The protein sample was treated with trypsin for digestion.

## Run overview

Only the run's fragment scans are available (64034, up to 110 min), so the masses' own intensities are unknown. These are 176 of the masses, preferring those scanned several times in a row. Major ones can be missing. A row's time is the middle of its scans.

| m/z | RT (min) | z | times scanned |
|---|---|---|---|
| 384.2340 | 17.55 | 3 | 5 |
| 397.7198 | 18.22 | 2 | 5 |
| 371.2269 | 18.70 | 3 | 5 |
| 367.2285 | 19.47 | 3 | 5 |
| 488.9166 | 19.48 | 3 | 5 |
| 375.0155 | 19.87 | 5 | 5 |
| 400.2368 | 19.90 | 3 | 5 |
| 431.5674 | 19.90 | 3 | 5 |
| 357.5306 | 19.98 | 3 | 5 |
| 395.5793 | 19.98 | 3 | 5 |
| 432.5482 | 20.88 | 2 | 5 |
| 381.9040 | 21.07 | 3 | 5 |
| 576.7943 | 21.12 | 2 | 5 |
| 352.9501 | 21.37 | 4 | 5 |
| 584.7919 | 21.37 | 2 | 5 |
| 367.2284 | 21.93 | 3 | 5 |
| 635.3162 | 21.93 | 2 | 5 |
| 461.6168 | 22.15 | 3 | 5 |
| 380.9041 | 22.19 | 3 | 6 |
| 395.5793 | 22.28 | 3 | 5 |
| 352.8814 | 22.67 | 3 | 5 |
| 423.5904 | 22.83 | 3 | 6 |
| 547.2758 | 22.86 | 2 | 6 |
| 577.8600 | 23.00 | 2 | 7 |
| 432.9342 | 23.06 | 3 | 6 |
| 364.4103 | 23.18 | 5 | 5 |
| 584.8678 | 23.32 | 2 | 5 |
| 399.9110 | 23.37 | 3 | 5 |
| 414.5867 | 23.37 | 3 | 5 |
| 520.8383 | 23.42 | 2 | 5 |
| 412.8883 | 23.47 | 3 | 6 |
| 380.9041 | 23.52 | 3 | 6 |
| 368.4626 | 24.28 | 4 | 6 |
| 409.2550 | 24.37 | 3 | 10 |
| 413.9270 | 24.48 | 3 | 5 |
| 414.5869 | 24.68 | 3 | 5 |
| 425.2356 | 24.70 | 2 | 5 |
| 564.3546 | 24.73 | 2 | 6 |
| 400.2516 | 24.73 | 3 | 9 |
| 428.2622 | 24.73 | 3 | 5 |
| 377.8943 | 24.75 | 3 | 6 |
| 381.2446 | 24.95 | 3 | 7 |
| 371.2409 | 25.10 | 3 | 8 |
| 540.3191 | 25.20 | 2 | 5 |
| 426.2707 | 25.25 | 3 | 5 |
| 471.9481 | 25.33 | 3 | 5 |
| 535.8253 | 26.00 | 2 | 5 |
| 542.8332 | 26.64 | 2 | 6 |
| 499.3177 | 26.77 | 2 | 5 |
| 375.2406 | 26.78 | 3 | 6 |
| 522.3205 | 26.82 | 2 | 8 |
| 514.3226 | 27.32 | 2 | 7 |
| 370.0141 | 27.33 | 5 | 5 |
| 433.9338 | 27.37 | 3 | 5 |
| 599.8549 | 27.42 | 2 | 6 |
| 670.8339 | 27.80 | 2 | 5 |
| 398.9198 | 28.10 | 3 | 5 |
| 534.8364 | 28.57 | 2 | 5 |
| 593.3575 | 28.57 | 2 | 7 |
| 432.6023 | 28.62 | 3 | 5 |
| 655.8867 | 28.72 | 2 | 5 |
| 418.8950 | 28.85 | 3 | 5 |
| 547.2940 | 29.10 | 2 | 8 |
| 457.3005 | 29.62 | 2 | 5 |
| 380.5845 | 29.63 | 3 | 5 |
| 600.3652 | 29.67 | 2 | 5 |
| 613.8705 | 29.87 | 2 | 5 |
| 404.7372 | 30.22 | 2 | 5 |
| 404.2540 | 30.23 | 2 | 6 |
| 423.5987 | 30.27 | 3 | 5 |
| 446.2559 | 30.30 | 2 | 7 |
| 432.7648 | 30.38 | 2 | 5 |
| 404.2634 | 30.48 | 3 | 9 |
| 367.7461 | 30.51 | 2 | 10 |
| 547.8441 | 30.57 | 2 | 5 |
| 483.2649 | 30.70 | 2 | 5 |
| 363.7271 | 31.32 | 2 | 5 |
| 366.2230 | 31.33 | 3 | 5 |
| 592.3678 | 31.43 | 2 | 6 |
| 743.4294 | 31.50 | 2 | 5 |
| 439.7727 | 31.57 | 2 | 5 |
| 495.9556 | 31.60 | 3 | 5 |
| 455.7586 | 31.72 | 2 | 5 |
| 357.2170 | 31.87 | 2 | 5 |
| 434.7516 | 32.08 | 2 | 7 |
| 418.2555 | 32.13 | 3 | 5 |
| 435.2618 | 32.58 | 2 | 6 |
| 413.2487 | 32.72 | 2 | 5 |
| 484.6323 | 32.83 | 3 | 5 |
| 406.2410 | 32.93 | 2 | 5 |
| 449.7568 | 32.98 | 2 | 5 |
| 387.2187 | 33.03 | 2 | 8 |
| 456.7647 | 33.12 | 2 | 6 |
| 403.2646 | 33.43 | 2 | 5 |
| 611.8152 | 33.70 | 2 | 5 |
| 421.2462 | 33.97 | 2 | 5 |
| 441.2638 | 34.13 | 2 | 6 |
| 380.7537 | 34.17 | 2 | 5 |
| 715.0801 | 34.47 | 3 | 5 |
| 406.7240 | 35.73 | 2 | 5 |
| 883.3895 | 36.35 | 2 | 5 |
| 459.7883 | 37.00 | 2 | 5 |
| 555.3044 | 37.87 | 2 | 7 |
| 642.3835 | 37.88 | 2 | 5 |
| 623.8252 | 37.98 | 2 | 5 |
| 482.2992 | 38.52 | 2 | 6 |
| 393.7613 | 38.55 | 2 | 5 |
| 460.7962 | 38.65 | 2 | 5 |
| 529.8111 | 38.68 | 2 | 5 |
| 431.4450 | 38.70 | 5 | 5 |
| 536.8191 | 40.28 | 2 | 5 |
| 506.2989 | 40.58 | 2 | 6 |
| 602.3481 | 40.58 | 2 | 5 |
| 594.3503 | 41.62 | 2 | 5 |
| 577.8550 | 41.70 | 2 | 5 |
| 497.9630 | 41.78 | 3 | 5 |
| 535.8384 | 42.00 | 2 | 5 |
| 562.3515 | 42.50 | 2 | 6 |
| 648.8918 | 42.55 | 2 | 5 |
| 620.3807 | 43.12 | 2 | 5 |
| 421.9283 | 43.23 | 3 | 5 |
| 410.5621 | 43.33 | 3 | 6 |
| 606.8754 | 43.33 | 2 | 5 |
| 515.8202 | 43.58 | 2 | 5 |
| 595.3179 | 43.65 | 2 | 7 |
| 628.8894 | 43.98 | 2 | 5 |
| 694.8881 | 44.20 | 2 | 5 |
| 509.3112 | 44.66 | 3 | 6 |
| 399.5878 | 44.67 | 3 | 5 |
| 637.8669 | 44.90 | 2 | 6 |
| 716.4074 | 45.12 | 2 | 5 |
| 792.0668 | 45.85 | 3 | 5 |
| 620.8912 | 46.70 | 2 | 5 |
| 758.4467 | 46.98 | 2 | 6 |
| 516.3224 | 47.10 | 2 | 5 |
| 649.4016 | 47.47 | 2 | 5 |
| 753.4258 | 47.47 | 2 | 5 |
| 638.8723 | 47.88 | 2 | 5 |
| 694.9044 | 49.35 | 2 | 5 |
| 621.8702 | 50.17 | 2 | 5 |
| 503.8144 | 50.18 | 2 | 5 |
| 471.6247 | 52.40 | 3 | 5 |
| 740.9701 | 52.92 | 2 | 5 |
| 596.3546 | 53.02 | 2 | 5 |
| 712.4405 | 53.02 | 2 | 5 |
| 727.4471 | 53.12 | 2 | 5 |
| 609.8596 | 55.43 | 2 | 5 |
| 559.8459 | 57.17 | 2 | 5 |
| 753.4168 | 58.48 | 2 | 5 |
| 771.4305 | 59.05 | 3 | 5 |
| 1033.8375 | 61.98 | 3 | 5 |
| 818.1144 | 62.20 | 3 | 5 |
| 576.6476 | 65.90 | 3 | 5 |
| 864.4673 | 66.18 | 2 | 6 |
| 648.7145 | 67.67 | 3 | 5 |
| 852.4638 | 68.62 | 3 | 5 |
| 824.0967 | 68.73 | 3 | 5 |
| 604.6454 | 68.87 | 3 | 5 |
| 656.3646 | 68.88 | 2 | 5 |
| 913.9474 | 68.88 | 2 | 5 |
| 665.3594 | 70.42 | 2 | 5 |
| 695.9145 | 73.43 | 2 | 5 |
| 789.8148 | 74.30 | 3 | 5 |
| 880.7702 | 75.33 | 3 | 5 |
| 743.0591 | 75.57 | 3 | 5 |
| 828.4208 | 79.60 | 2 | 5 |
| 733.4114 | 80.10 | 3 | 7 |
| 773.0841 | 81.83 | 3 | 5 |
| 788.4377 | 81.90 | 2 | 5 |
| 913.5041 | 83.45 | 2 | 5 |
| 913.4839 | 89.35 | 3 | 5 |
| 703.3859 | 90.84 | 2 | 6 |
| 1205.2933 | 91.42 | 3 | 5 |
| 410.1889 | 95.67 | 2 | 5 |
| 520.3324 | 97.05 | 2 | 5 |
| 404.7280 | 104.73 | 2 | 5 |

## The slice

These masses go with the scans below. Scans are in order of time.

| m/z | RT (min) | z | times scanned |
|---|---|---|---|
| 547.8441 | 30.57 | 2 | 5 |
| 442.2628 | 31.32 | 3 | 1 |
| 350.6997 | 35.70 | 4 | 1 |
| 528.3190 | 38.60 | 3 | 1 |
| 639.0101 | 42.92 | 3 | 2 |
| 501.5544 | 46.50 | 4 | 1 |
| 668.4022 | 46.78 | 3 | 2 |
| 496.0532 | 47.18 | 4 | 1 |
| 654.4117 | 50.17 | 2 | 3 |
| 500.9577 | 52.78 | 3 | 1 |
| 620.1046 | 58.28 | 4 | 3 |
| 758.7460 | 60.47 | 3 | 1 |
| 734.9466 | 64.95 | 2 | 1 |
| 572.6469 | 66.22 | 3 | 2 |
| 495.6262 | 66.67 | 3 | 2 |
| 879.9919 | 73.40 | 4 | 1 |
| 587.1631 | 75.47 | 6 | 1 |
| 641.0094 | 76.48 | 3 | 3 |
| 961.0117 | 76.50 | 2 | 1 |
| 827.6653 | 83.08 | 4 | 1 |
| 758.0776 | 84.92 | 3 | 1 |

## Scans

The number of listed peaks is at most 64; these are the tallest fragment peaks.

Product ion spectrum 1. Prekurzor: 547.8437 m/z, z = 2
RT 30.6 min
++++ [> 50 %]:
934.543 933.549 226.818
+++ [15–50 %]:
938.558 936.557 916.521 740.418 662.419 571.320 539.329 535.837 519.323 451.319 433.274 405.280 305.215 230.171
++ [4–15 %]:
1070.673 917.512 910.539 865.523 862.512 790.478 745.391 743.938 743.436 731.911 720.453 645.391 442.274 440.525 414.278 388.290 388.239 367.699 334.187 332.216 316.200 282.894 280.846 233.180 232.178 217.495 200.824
Possible identities: unknown

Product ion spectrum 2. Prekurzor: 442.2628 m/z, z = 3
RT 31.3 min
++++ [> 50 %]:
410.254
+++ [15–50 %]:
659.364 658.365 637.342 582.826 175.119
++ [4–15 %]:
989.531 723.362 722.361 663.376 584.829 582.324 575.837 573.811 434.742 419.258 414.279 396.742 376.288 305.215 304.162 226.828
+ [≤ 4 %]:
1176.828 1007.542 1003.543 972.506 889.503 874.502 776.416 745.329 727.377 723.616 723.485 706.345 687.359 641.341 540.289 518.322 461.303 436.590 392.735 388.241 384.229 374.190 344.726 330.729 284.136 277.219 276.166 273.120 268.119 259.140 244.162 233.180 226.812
Possible identities: {"[TMTpro]-NIRPLHDR": "confident, 98%"}
Identified fragments:
175.119 → y1 +R
540.289 → y4 +LHD
637.342 → y5 +P
419.258 → b1 +[TMTpro]-N
344.726 → b3^2 +IR
518.322 → b6^2 +PLH
575.837 → b7^2 +D
273.120 → y2-17
776.416 → y6-17
889.503 → y7-17
436.590 → prec-17^3
305.215 → tag ion

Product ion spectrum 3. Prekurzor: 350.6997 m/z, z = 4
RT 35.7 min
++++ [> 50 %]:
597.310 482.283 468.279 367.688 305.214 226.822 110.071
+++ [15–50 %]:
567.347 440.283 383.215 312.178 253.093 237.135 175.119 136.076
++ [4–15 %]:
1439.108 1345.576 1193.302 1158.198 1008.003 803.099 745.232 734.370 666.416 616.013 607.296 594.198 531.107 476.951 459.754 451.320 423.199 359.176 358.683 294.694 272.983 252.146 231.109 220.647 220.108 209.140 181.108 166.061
Possible identities: {"[TMTpro]-YVVHN[Deamidated]VAHR": "confident, 99%"}
Identified fragments:
175.119 → y1 +R
312.178 → y2 +H
383.215 → y3 +A
482.283 → y4 +V
597.310 → y5 +N[Deamidated]
734.370 → y6 +H
367.688 → y6^2
468.279 → b1 +[TMTpro]-Y
567.347 → b2 +V
666.416 → b3 +V
459.754 → b5^2 +HN[Deamidated]
359.176 → y6-17^2
440.283 → a1
209.140 → int(VH-28)
237.135 → int(VH)
253.093 → int(HN[Deamidated])
423.199 → int(HN[Deamidated]VA)
110.071 → immonium H
136.076 → immonium Y
305.214 → tag ion

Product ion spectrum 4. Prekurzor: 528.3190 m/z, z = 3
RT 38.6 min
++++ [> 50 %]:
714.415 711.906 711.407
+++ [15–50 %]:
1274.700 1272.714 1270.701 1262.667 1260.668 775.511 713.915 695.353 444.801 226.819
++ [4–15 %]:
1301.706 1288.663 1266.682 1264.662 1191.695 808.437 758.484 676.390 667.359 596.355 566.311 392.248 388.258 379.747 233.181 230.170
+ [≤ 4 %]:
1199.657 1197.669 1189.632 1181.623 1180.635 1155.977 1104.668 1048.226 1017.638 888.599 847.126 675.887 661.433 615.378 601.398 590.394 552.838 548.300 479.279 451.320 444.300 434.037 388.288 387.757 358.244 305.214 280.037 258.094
Possible identities: {"[TMTpro]-SSSEIPAK[TMTpro]R": "confident, 99%"}
Identified fragments:
775.511 → y4
388.258 → y4^2
888.599 → y5 +I
444.801 → y5^2
1017.638 → y6 +E
1104.668 → y7 +S
552.838 → y7^2
1191.695 → y8 +S
596.355 → y8^2
392.248 → b1 +[TMTpro]-S
479.279 → b2 +S
566.311 → b3 +S
695.353 → b4 +E
808.437 → b5 +I
590.394 → y2-17
661.433 → y3-17
758.484 → y4-17
379.747 → y4-17^2
548.300 → b3-18
667.359 → a4
601.398 → int(PAK[TMTpro])
305.214 → tag ion

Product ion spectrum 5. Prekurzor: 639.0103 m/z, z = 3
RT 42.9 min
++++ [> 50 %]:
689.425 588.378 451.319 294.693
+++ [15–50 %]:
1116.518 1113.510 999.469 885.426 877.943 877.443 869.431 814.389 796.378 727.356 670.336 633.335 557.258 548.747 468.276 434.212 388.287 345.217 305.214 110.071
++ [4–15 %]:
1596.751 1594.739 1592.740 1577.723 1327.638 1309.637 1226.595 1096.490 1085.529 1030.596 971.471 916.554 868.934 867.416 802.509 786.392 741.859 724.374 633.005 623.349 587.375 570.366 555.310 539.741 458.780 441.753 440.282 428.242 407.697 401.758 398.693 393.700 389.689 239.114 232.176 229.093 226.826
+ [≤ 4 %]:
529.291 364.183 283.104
Possible identities: {"[TMTpro]-YSDGSANNLTHK[TMTpro]": "confident, 99%"}
Identified fragments:
451.319 → y1 +K[TMTpro]
588.378 → y2 +H
294.693 → y2^2
689.425 → y3 +T
345.217 → y3^2
802.509 → y4 +L
401.758 → y4^2
916.554 → y5 +N
458.780 → y5^2
1030.596 → y6 +N
623.349 → y9^2 +GSA
724.374 → y11^2 +SD
468.276 → b1 +[TMTpro]-Y
555.310 → b2 +S
670.336 → b3 +D
727.356 → b4 +G
814.389 → b5 +S
885.426 → b6 +A
999.469 → b7 +N
1113.510 → b8 +N
1226.595 → b9 +L
1327.638 → b10 +T
570.366 → y2-18
796.378 → b5-18
867.416 → b6-18
1096.490 → b8-17
1309.637 → b10-18
440.282 → a1
786.392 → a5
971.471 → a7
633.005 → prec-18^3
633.335 → prec-17^3
229.093 → int(NN)
239.114 → int(TH)
110.071 → immonium H
305.214 → tag ion

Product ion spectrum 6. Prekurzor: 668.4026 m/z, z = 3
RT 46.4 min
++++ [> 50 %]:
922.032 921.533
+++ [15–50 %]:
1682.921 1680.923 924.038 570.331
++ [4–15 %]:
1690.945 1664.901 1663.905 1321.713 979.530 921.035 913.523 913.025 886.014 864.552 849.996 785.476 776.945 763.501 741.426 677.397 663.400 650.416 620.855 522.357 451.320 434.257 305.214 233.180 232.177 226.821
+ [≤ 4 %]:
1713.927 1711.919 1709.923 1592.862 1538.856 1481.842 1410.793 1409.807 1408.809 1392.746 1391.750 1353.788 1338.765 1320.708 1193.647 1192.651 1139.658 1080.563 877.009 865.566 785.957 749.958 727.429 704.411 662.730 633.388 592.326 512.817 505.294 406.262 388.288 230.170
Possible identities: {"[TMTpro]-EASK[TMTpro]DTLQAK[TMTpro]": "confident, 99%"}
Identified fragments:
451.320 → y1 +K[TMTpro]
522.357 → y2 +A
650.416 → y3 +Q
763.501 → y4 +L
864.552 → y5 +T
749.958 → y8^2 +SK[TMTpro]D
785.476 → y9^2 +A
434.257 → b1 +[TMTpro]-E
505.294 → b2 +A
592.326 → b3 +S
512.817 → b4^2 +K[TMTpro]
1139.658 → b5 +D
570.331 → b5^2
620.855 → b6^2 +T
1353.788 → b7 +L
677.397 → b7^2
1481.842 → b8 +Q
741.426 → b8^2
776.945 → b9^2 +A
633.388 → y3-17
406.262 → a1
662.730 → prec-17^3
305.214 → tag ion

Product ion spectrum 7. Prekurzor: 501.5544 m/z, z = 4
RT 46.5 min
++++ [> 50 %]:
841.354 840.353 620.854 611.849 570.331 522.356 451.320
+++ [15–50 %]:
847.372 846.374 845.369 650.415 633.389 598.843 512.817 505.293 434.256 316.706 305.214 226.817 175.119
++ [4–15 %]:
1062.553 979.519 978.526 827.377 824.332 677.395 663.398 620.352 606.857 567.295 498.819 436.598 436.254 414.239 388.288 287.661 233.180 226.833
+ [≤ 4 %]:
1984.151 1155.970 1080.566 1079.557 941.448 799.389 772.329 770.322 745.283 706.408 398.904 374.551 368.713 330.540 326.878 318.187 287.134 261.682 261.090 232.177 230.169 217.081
The same neutral mass as scan 6, at another charge and at about the same time. Recurring here: that scan's b2, b4^2, b5^2, b6^2, b7^2, y1, y2 and y3.
Possible identities: {"[TMTpro]-EASK[TMTpro]DTLQAK[TMTpro]": "confident, 99%"}
Identified fragments:
451.320 → y1 +K[TMTpro]
522.356 → y2 +A
261.682 → y2^2
650.415 → y3 +Q
434.256 → b1 +[TMTpro]-E
505.293 → b2 +A
512.817 → b4^2 +SK[TMTpro]
570.331 → b5^2 +D
620.854 → b6^2 +T
677.395 → b7^2 +L
633.389 → y3-17
611.849 → b6-18^2
217.081 → int(DT)
706.408 → int(ASK[TMTpro]D)
305.214 → tag ion

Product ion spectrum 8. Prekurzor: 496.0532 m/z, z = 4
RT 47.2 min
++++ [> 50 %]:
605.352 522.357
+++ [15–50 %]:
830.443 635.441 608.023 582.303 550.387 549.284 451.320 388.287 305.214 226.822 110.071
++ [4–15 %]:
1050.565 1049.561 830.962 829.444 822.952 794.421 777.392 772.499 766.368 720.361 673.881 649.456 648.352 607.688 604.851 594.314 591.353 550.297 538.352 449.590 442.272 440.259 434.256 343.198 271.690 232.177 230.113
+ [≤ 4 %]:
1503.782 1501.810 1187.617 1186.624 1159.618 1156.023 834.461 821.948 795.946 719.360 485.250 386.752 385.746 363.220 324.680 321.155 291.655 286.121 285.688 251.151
Possible identities: {"[TMTpro]-EDVEK[TMTpro]HLAK[TMTpro]": "confident, 99%"}
Identified fragments:
451.320 → y1 +K[TMTpro]
522.357 → y2 +A
635.441 → y3 +L
772.499 → y4 +H
386.752 → y4^2
434.256 → b1 +[TMTpro]-E
549.284 → b2 +D
648.352 → b3 +V
777.392 → b4 +E
605.352 → b5^2 +K[TMTpro]
673.881 → b6^2 +H
449.590 → b6^3
251.151 → int(HL)
110.071 → immonium H
305.214 → tag ion
Probable co-eluting peptide: [TMTpro]-MNTDHPFYR/3 at m/z 495.58, with y3 485.250, b2 550.297, y4 582.303, y5 719.360, b4 766.368

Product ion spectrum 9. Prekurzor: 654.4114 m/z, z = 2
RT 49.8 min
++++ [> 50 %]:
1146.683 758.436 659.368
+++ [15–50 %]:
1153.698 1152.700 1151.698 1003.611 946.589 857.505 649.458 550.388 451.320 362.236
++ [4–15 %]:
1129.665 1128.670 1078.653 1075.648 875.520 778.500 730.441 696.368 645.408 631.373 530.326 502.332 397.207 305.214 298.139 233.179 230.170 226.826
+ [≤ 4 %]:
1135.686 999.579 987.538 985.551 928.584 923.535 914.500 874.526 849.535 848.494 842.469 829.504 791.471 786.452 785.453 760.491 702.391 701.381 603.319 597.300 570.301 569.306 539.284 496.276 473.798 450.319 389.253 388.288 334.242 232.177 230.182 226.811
Possible identities: {"[TMTpro]-GPAEVVK[TMTpro]": "confident, 99%"}
Identified fragments:
451.320 → y1 +K[TMTpro]
550.388 → y2 +V
649.458 → y3 +V
778.500 → y4 +E
849.535 → y5 +A
946.589 → y6 +P
473.798 → y6^2
362.236 → b1 +[TMTpro]-G
530.326 → b3 +PA
659.368 → b4 +E
758.436 → b5 +V
857.505 → b6 +V
760.491 → y4-18
928.584 → y6-18
334.242 → a1
502.332 → a3
631.373 → a4
730.441 → a5
829.504 → a6
645.408 → prec-18^2
298.139 → int(PAE)
397.207 → int(PAEV)
496.276 → int(PAEVV)
305.214 → tag ion

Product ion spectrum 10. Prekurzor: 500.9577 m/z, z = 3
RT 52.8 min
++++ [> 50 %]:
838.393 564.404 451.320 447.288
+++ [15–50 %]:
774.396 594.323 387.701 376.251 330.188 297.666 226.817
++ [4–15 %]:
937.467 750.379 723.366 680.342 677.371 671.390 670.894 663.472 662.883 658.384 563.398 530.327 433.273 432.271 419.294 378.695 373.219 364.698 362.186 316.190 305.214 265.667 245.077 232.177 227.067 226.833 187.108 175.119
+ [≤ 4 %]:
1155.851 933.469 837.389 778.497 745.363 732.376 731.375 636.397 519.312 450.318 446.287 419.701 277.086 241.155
Possible identities: {"[TMTpro]-AAM[Oxidation]EDVLK[TMTpro]": "confident, 99%"}
Identified fragments:
451.320 → y1 +K[TMTpro]
564.404 → y2 +L
663.472 → y3 +V
778.497 → y4 +D
376.251 → b1 +[TMTpro]-A
447.288 → b2 +A
594.323 → b3 +M[Oxidation]
723.366 → b4 +E
838.393 → b5 +D
937.467 → b6 +V
530.327 → b3-64
774.396 → b5-64
419.294 → a2
227.067 → int(ED-18)
245.077 → int(ED)
277.086 → int(M[Oxidation]E)
305.214 → tag ion

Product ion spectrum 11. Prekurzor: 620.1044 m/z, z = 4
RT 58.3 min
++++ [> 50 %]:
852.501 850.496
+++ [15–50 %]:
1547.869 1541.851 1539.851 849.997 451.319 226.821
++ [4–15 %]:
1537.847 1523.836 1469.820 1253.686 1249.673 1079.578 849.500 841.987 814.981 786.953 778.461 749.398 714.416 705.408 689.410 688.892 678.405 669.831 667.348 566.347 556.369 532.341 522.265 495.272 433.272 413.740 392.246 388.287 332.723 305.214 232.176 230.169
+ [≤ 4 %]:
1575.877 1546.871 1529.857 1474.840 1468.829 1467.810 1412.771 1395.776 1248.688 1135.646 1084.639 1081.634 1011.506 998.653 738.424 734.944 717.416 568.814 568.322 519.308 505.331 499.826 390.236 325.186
Possible identities: {"[TMTpro]-QVQGSTPVQLNLEN[Deamidated]GK[TMTpro]R": "fairly confident, 85%"}
Identified fragments:
332.723 → y3^2 +GK[TMTpro]R
390.236 → y4^2 +N[Deamidated]
1135.646 → y7 +NLE
568.322 → y7^2
688.892 → y9^2 +QL
738.424 → y10^2 +V
786.953 → y11^2 +P
433.272 → b1 +[TMTpro]-Q
532.341 → b2 +V
717.416 → b4 +QG
305.214 → tag ion

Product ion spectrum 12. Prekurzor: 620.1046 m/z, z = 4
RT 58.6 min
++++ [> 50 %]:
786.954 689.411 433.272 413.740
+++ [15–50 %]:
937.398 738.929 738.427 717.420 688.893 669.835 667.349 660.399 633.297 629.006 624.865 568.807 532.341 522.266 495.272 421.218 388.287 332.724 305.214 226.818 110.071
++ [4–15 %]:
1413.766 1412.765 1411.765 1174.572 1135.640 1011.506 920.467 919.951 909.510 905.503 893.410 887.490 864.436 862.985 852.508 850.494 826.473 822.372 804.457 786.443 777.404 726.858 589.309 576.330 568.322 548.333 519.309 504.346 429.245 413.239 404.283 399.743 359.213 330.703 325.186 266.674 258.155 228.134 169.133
The same precursor as scan 11 and at about the same time. Shared peaks include scan 11's b2, b4, y3^2, y7, y7^2, y9^2, y10^2 and y11^2.
Possible identities: {"[TMTpro]-QVQGSTPVQLNLEN[Deamidated]GK[TMTpro]R": "fairly confident, 85%", "[TMTpro]-QVQGSTPVQLN[Deamidated]LENGK[TMTpro]R": "doubtful, 10%"}
Same sequence; the site is what is uncertain.
Identified fragments, assuming the first:
332.724 → y3^2 +GK[TMTpro]R
1135.640 → y7
568.322 → y7^2
624.865 → y8^2 +L
688.893 → y9^2 +Q
738.427 → y10^2 +V
786.954 → y11^2 +P
909.510 → y14^2 +GST
433.272 → b1 +[TMTpro]-Q
532.341 → b2 +V
660.399 → b3 +Q
717.420 → b4 +G
804.457 → b5 +S
905.503 → b6 +T
786.443 → b5-18
887.490 → b6-18
504.346 → a2
826.473 → prec^3
325.186 → int(PVQ)
305.214 → tag ion
738.929 → y10^2 iso1

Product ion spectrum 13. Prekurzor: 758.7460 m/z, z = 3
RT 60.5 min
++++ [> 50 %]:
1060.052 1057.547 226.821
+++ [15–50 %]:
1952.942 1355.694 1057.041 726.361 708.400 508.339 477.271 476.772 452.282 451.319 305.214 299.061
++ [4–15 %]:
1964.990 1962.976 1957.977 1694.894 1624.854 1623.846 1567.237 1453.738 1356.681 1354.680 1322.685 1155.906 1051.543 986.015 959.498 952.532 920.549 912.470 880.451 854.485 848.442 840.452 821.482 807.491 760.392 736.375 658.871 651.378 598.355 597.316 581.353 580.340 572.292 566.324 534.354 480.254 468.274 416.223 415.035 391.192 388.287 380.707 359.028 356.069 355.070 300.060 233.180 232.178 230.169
Possible identities: {"[TMTpro]-FQAGLVSEADK[TMTpro]ESER": "confident, 99%"}
Identified fragments:
391.192 → y3 +SER
952.532 → y5 +K[TMTpro]E
476.772 → y5^2
1354.680 → y9
1453.738 → y10 +V
1623.846 → y12 +GL
1694.894 → y13 +A
452.282 → b1 +[TMTpro]-F
580.340 → b2 +Q
651.378 → b3 +A
708.400 → b4 +G
821.482 → b5 +L
920.549 → b6 +V
1322.685 → b10
305.214 → tag ion
477.271 → y5^2 iso1
1355.694 → y9 iso1
1624.854 → y12 iso1

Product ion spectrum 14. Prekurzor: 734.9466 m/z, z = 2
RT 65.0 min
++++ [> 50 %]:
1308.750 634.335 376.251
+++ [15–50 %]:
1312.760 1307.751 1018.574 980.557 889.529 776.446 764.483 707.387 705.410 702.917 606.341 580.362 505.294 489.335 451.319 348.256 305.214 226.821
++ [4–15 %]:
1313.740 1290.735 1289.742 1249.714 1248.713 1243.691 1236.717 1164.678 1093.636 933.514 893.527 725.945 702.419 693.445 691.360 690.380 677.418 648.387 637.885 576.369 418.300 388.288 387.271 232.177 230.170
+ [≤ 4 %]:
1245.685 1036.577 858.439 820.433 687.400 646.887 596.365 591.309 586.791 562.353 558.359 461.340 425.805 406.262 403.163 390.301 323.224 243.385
Possible identities: {"[TMTpro]-ALSEALEK[TMTpro]": "confident, 99%"}
Identified fragments:
451.319 → y1 +K[TMTpro]
580.362 → y2 +E
693.445 → y3 +L
764.483 → y4 +A
893.527 → y5 +E
980.557 → y6 +S
1093.636 → y7 +L
376.251 → b1 +[TMTpro]-A
489.335 → b2 +L
576.369 → b3 +S
705.410 → b4 +E
776.446 → b5 +A
889.529 → b6 +L
1018.574 → b7 +E
562.353 → y2-18
558.359 → b3-18
687.400 → b4-18
348.256 → a1
461.340 → a2
677.418 → a4
725.945 → prec-18^2
305.214 → tag ion

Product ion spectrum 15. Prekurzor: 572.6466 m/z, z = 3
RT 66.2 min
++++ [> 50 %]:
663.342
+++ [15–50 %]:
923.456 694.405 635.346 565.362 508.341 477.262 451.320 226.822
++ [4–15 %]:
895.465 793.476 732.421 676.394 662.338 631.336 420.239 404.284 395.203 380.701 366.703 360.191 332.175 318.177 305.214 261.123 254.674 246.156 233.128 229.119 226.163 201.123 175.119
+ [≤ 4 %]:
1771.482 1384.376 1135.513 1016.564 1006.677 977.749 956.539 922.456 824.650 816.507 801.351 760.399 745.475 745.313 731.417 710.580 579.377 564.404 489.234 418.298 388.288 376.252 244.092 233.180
Possible identities: {"[TMTpro]-DGWPYVEGGK[TMTpro]": "confident, 99%"}
Identified fragments:
451.320 → y1 +K[TMTpro]
226.163 → y1^2
508.341 → y2 +G
254.674 → y2^2
565.362 → y3 +G
694.405 → y4 +E
793.476 → y5 +V
956.539 → y6 +Y
420.239 → b1 +[TMTpro]-D
477.262 → b2 +G
663.342 → b3 +W
760.399 → b4 +P
923.456 → b5 +Y
676.394 → y4-18
635.346 → a3
895.465 → a5
201.123 → int(VE-28)
229.119 → int(VE)
233.128 → int(PY-28)
244.092 → int(EGG)
261.123 → int(PY)
360.191 → int(PYV)
489.234 → int(PYVE)
305.214 → tag ion

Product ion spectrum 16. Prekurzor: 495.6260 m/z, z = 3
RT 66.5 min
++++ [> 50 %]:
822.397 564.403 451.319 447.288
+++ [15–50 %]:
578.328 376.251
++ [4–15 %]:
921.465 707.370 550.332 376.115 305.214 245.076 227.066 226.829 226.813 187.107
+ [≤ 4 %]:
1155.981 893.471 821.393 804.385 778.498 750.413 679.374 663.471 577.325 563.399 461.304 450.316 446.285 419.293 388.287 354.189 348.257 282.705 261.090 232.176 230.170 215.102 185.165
Against scan 10, this peptide measures about 16.00 Da lighter. Recurring here: scan 10's b1, b2, y1, y2, y3 and y4. Shifted by that mass: scan 10's b3 to 578.328, b4 to 707.370, b5 to 822.397, b6 to 921.465.
Possible identities: {"[TMTpro]-AAMEDVLK[TMTpro]": "confident, 99%"}
Identified fragments:
451.319 → y1 +K[TMTpro]
564.403 → y2 +L
282.705 → y2^2
663.471 → y3 +V
778.498 → y4 +D
376.251 → b1 +[TMTpro]-A
447.288 → b2 +A
578.328 → b3 +M
707.370 → b4 +E
822.397 → b5 +D
921.465 → b6 +V
804.385 → b5-18
348.257 → a1
419.293 → a2
550.332 → a3
679.374 → a4
893.471 → a6
187.107 → int(DV-28)
215.102 → int(DV)
227.066 → int(ED-18)
245.076 → int(ED)
261.090 → int(ME)
376.115 → int(MED)
305.214 → tag ion

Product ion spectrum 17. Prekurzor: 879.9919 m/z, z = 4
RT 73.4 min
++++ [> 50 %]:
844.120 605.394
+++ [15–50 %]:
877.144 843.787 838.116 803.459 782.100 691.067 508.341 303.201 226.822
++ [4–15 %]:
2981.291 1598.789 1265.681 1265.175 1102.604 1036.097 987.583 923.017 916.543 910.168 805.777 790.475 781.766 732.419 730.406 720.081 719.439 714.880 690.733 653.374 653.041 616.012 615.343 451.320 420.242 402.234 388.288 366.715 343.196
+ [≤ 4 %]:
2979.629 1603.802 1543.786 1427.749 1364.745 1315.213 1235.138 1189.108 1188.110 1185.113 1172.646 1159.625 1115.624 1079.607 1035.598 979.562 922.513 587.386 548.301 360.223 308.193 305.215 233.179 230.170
Possible identities: {"[TMTpro]-DQLAAIADGHK[TMTpro]DILSADADVVANPGK[TMTpro]": "confident, 99%"}
Identified fragments:
451.320 → y1 +K[TMTpro]
508.341 → y2 +G
605.394 → y3 +P
303.201 → y3^2
719.439 → y4 +N
360.223 → y4^2
790.475 → y5 +A
1265.681 → y19^2
420.242 → b1 +[TMTpro]-D
548.301 → b2 +Q
732.419 → b4 +LA
803.459 → b5 +A
916.543 → b6 +I
987.583 → b7 +A
1102.604 → b8 +D
1159.625 → b9 +G
922.513 → b12^2 +HK[TMTpro]D
615.343 → b12^3
653.041 → b13^3 +I
1035.598 → b14^2 +L
690.733 → b14^3
781.766 → b17^3 +SAD
1265.175 → b19^2 +AD
843.787 → b19^3
587.386 → y3-18
305.215 → tag ion
653.374 → b13^3 iso1
691.067 → b14^3 iso1
782.100 → b17^3 iso1
923.017 → b12^2 iso1
1036.097 → b14^2 iso1

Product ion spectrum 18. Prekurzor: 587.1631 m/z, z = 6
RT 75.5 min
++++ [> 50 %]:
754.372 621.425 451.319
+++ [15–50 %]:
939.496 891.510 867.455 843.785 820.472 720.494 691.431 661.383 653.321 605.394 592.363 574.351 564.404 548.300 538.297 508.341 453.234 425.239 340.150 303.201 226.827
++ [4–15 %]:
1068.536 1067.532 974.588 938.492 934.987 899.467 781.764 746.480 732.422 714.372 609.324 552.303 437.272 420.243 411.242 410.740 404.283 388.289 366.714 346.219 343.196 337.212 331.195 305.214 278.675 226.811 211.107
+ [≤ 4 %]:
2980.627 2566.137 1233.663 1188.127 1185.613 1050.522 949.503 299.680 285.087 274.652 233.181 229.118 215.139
Possible identities: {"[TMTpro]-DQLAAIADGHK[TMTpro]DILSADADVVANPGK[TMTpro] selected as M+1": "leaning, 80%", "[TMTpro]-DQLAAIADGHK[TMTpro]DILSADADVVAN[Deamidated]PGK[TMTpro]": "doubtful, 10%"}
Deamidation and a 13C precursor both add about 1 Da.
Identified fragments, assuming the first:
451.319 → y1 +K[TMTpro]
508.341 → y2 +G
605.394 → y3 +P
303.201 → y3^2
420.243 → b1 +[TMTpro]-D
548.300 → b2 +Q
661.383 → b3 +L
732.422 → b4 +A
781.764 → b17^3
843.785 → b19^3 +AD
305.214 → tag ion

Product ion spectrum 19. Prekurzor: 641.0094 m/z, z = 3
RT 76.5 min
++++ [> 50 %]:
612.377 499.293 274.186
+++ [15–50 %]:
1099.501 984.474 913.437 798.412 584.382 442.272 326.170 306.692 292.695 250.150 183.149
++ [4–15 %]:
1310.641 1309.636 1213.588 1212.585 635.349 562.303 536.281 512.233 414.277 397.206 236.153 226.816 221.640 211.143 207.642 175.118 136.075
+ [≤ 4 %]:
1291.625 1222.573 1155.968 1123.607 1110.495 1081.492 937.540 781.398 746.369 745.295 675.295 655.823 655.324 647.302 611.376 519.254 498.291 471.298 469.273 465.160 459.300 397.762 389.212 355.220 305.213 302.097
Possible identities: {"[TMTpro]-HGIPIDADYVFDVR": "confident, 99%"}
Identified fragments:
175.118 → y1 +R
274.186 → y2 +V
389.212 → y3 +D
536.281 → y4 +F
635.349 → y5 +V
798.412 → y6 +Y
913.437 → y7 +D
984.474 → y8 +A
1099.501 → y9 +D
1212.585 → y10 +I
1309.636 → y11 +P
655.324 → y11^2
442.272 → b1 +[TMTpro]-H
221.640 → b1^2
499.293 → b2 +G
250.150 → b2^2
612.377 → b3 +I
306.692 → b3^2
355.220 → b4^2 +P
937.540 → b6 +ID
469.273 → b6^2
1123.607 → b8 +AD
562.303 → b8^2
519.254 → y4-17
1081.492 → y9-18
1291.625 → y11-18
414.277 → a1
471.298 → a2
584.382 → a3
183.149 → int(IP-28)
211.143 → int(IP)
302.097 → int(DAD)
326.170 → int(PID)
397.206 → int(PIDA)
465.160 → int(DADY)
512.233 → int(PIDAD)
675.295 → int(PIDADY)
136.075 → immonium Y
305.213 → tag ion
655.823 → y11^2 iso1
1213.588 → y10 iso1
1310.641 → y11 iso1

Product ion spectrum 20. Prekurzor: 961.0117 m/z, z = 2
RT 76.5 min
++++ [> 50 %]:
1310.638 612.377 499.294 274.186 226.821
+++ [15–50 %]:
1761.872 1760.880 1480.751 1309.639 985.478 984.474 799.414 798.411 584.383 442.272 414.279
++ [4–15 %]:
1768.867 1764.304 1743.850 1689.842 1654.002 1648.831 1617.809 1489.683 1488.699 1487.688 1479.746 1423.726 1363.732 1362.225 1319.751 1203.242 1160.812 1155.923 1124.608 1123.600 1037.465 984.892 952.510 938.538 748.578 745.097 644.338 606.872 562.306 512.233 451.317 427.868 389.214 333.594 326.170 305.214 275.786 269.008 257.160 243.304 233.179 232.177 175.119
Same neutral mass as scan 19, at another charge and at about the same time. The peaks in common include scan 19's b8, b8^2, y1, y2, y3, y6, y8 and y11.
Possible identities: {"[TMTpro]-HGIPIDADYVFDVR": "confident, 99%"}
Identified fragments:
175.119 → y1 +R
274.186 → y2 +V
389.214 → y3 +D
798.411 → y6 +YVF
984.474 → y8 +AD
1309.639 → y11 +PID
1479.746 → y13 +GI
442.272 → b1 +[TMTpro]-H
499.294 → b2 +G
612.377 → b3 +I
1123.600 → b8
562.306 → b8^2
257.160 → y2-17
414.279 → a1
584.383 → a3
326.170 → int(PID)
512.233 → int(PIDAD)
305.214 → tag ion

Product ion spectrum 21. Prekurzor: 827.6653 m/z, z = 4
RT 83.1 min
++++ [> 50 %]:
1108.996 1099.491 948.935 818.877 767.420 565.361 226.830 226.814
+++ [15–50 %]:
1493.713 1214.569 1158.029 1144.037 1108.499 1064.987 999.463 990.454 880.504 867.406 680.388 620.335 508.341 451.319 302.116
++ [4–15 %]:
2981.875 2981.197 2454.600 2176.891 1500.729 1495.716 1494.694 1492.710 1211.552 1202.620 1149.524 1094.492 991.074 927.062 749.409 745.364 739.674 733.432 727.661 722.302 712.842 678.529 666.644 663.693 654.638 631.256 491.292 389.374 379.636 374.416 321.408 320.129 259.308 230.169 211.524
Possible identities: {"[TMTpro]-WEPTYDDGRPDPYTMSVILSDGGK[TMTpro]": "confident, 99%"}
Identified fragments:
451.319 → y1 +K[TMTpro]
508.341 → y2 +G
565.361 → y3 +G
680.388 → y4 +D
767.420 → y5 +S
880.504 → y6 +L
491.292 → b1 +[TMTpro]-W
620.335 → b2 +E
1211.552 → b7
712.842 → b9^2 +GR
818.877 → b11^2 +PD
867.406 → b12^2 +P
948.935 → b13^2 +Y
999.463 → b14^2 +T
1064.987 → b15^2 +M
1108.499 → b16^2 +S
1158.029 → b17^2 +V
1214.569 → b18^2 +I
749.409 → y5-18
990.454 → b14-18^2
1099.491 → b16-18^2
1149.524 → b17-17^2
302.116 → int(TMS-18)
320.129 → int(TMS)
1108.996 → b16^2 iso1

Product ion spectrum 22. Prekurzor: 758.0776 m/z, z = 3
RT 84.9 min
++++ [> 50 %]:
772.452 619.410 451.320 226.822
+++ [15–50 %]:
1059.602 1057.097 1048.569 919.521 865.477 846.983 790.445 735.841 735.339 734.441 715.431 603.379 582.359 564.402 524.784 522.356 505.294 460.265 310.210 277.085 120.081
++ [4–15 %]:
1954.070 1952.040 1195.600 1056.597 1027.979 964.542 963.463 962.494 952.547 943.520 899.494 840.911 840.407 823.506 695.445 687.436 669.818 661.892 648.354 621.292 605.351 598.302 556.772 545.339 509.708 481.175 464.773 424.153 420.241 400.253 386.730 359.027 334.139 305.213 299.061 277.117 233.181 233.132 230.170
Possible identities: {"[TMTpro]-AEPLGFEM[Oxidation]IVMDPAK[TMTpro]": "confident, 99%"}
Identified fragments:
451.320 → y1 +K[TMTpro]
522.356 → y2 +A
619.410 → y3 +P
310.210 → y3^2
734.441 → y4 +D
865.477 → y5 +M
964.542 → y6 +V
505.294 → b2 +[TMTpro]-AE
715.431 → b4 +PL
772.452 → b5 +G
919.521 → b6 +F
1048.569 → b7 +E
1195.600 → b8 +M[Oxidation]
687.436 → a4
277.085 → int(EM[Oxidation])
277.117 → int(FE)
334.139 → int(GFE)
424.153 → int(FEM[Oxidation])
481.175 → int(GFEM[Oxidation])
120.081 → immonium F
305.213 → tag ion
Probable co-eluting peptide: [TMTpro]-DVEK[TMTpro]ELEQLMK[TMTpro]/3 at m/z 758.78, with y2 582.359, b3 648.354, y3 695.445, y4 823.506, y5 952.547

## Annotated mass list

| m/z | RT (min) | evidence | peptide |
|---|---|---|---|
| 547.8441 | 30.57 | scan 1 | not assigned |
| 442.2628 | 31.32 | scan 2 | [TMTpro]-NIRPLHDR |
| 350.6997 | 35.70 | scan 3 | [TMTpro]-YVVHN[Deamidated]VAHR |
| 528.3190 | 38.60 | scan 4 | [TMTpro]-SSSEIPAK[TMTpro]R |
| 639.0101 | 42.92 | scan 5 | [TMTpro]-YSDGSANNLTHK[TMTpro] |
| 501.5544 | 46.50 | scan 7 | [TMTpro]-EASK[TMTpro]DTLQAK[TMTpro] |
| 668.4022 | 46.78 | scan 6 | [TMTpro]-EASK[TMTpro]DTLQAK[TMTpro] |
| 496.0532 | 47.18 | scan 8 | [TMTpro]-EDVEK[TMTpro]HLAK[TMTpro] |
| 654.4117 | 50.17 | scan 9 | [TMTpro]-GPAEVVK[TMTpro] |
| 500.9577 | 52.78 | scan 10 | [TMTpro]-AAM[Oxidation]EDVLK[TMTpro] |
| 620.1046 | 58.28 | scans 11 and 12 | [TMTpro]-QVQGSTPVQLNLEN[Deamidated]GK[TMTpro]R |
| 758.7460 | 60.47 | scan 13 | [TMTpro]-FQAGLVSEADK[TMTpro]ESER |
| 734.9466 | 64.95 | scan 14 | [TMTpro]-ALSEALEK[TMTpro] |
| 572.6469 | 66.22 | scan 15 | [TMTpro]-DGWPYVEGGK[TMTpro] |
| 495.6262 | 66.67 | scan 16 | [TMTpro]-AAMEDVLK[TMTpro] |
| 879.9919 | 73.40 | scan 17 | [TMTpro]-DQLAAIADGHK[TMTpro]DILSADADVVANPGK[TMTpro] |
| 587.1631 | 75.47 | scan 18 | [TMTpro]-DQLAAIADGHK[TMTpro]DILSADADVVANPGK[TMTpro] selected as M+1 (uncertain) |
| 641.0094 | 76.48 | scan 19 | [TMTpro]-HGIPIDADYVFDVR |
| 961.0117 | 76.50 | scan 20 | [TMTpro]-HGIPIDADYVFDVR |
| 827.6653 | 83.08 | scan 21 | [TMTpro]-WEPTYDDGRPDPYTMSVILSDGGK[TMTpro] |
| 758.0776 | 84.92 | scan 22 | [TMTpro]-AEPLGFEM[Oxidation]IVMDPAK[TMTpro] |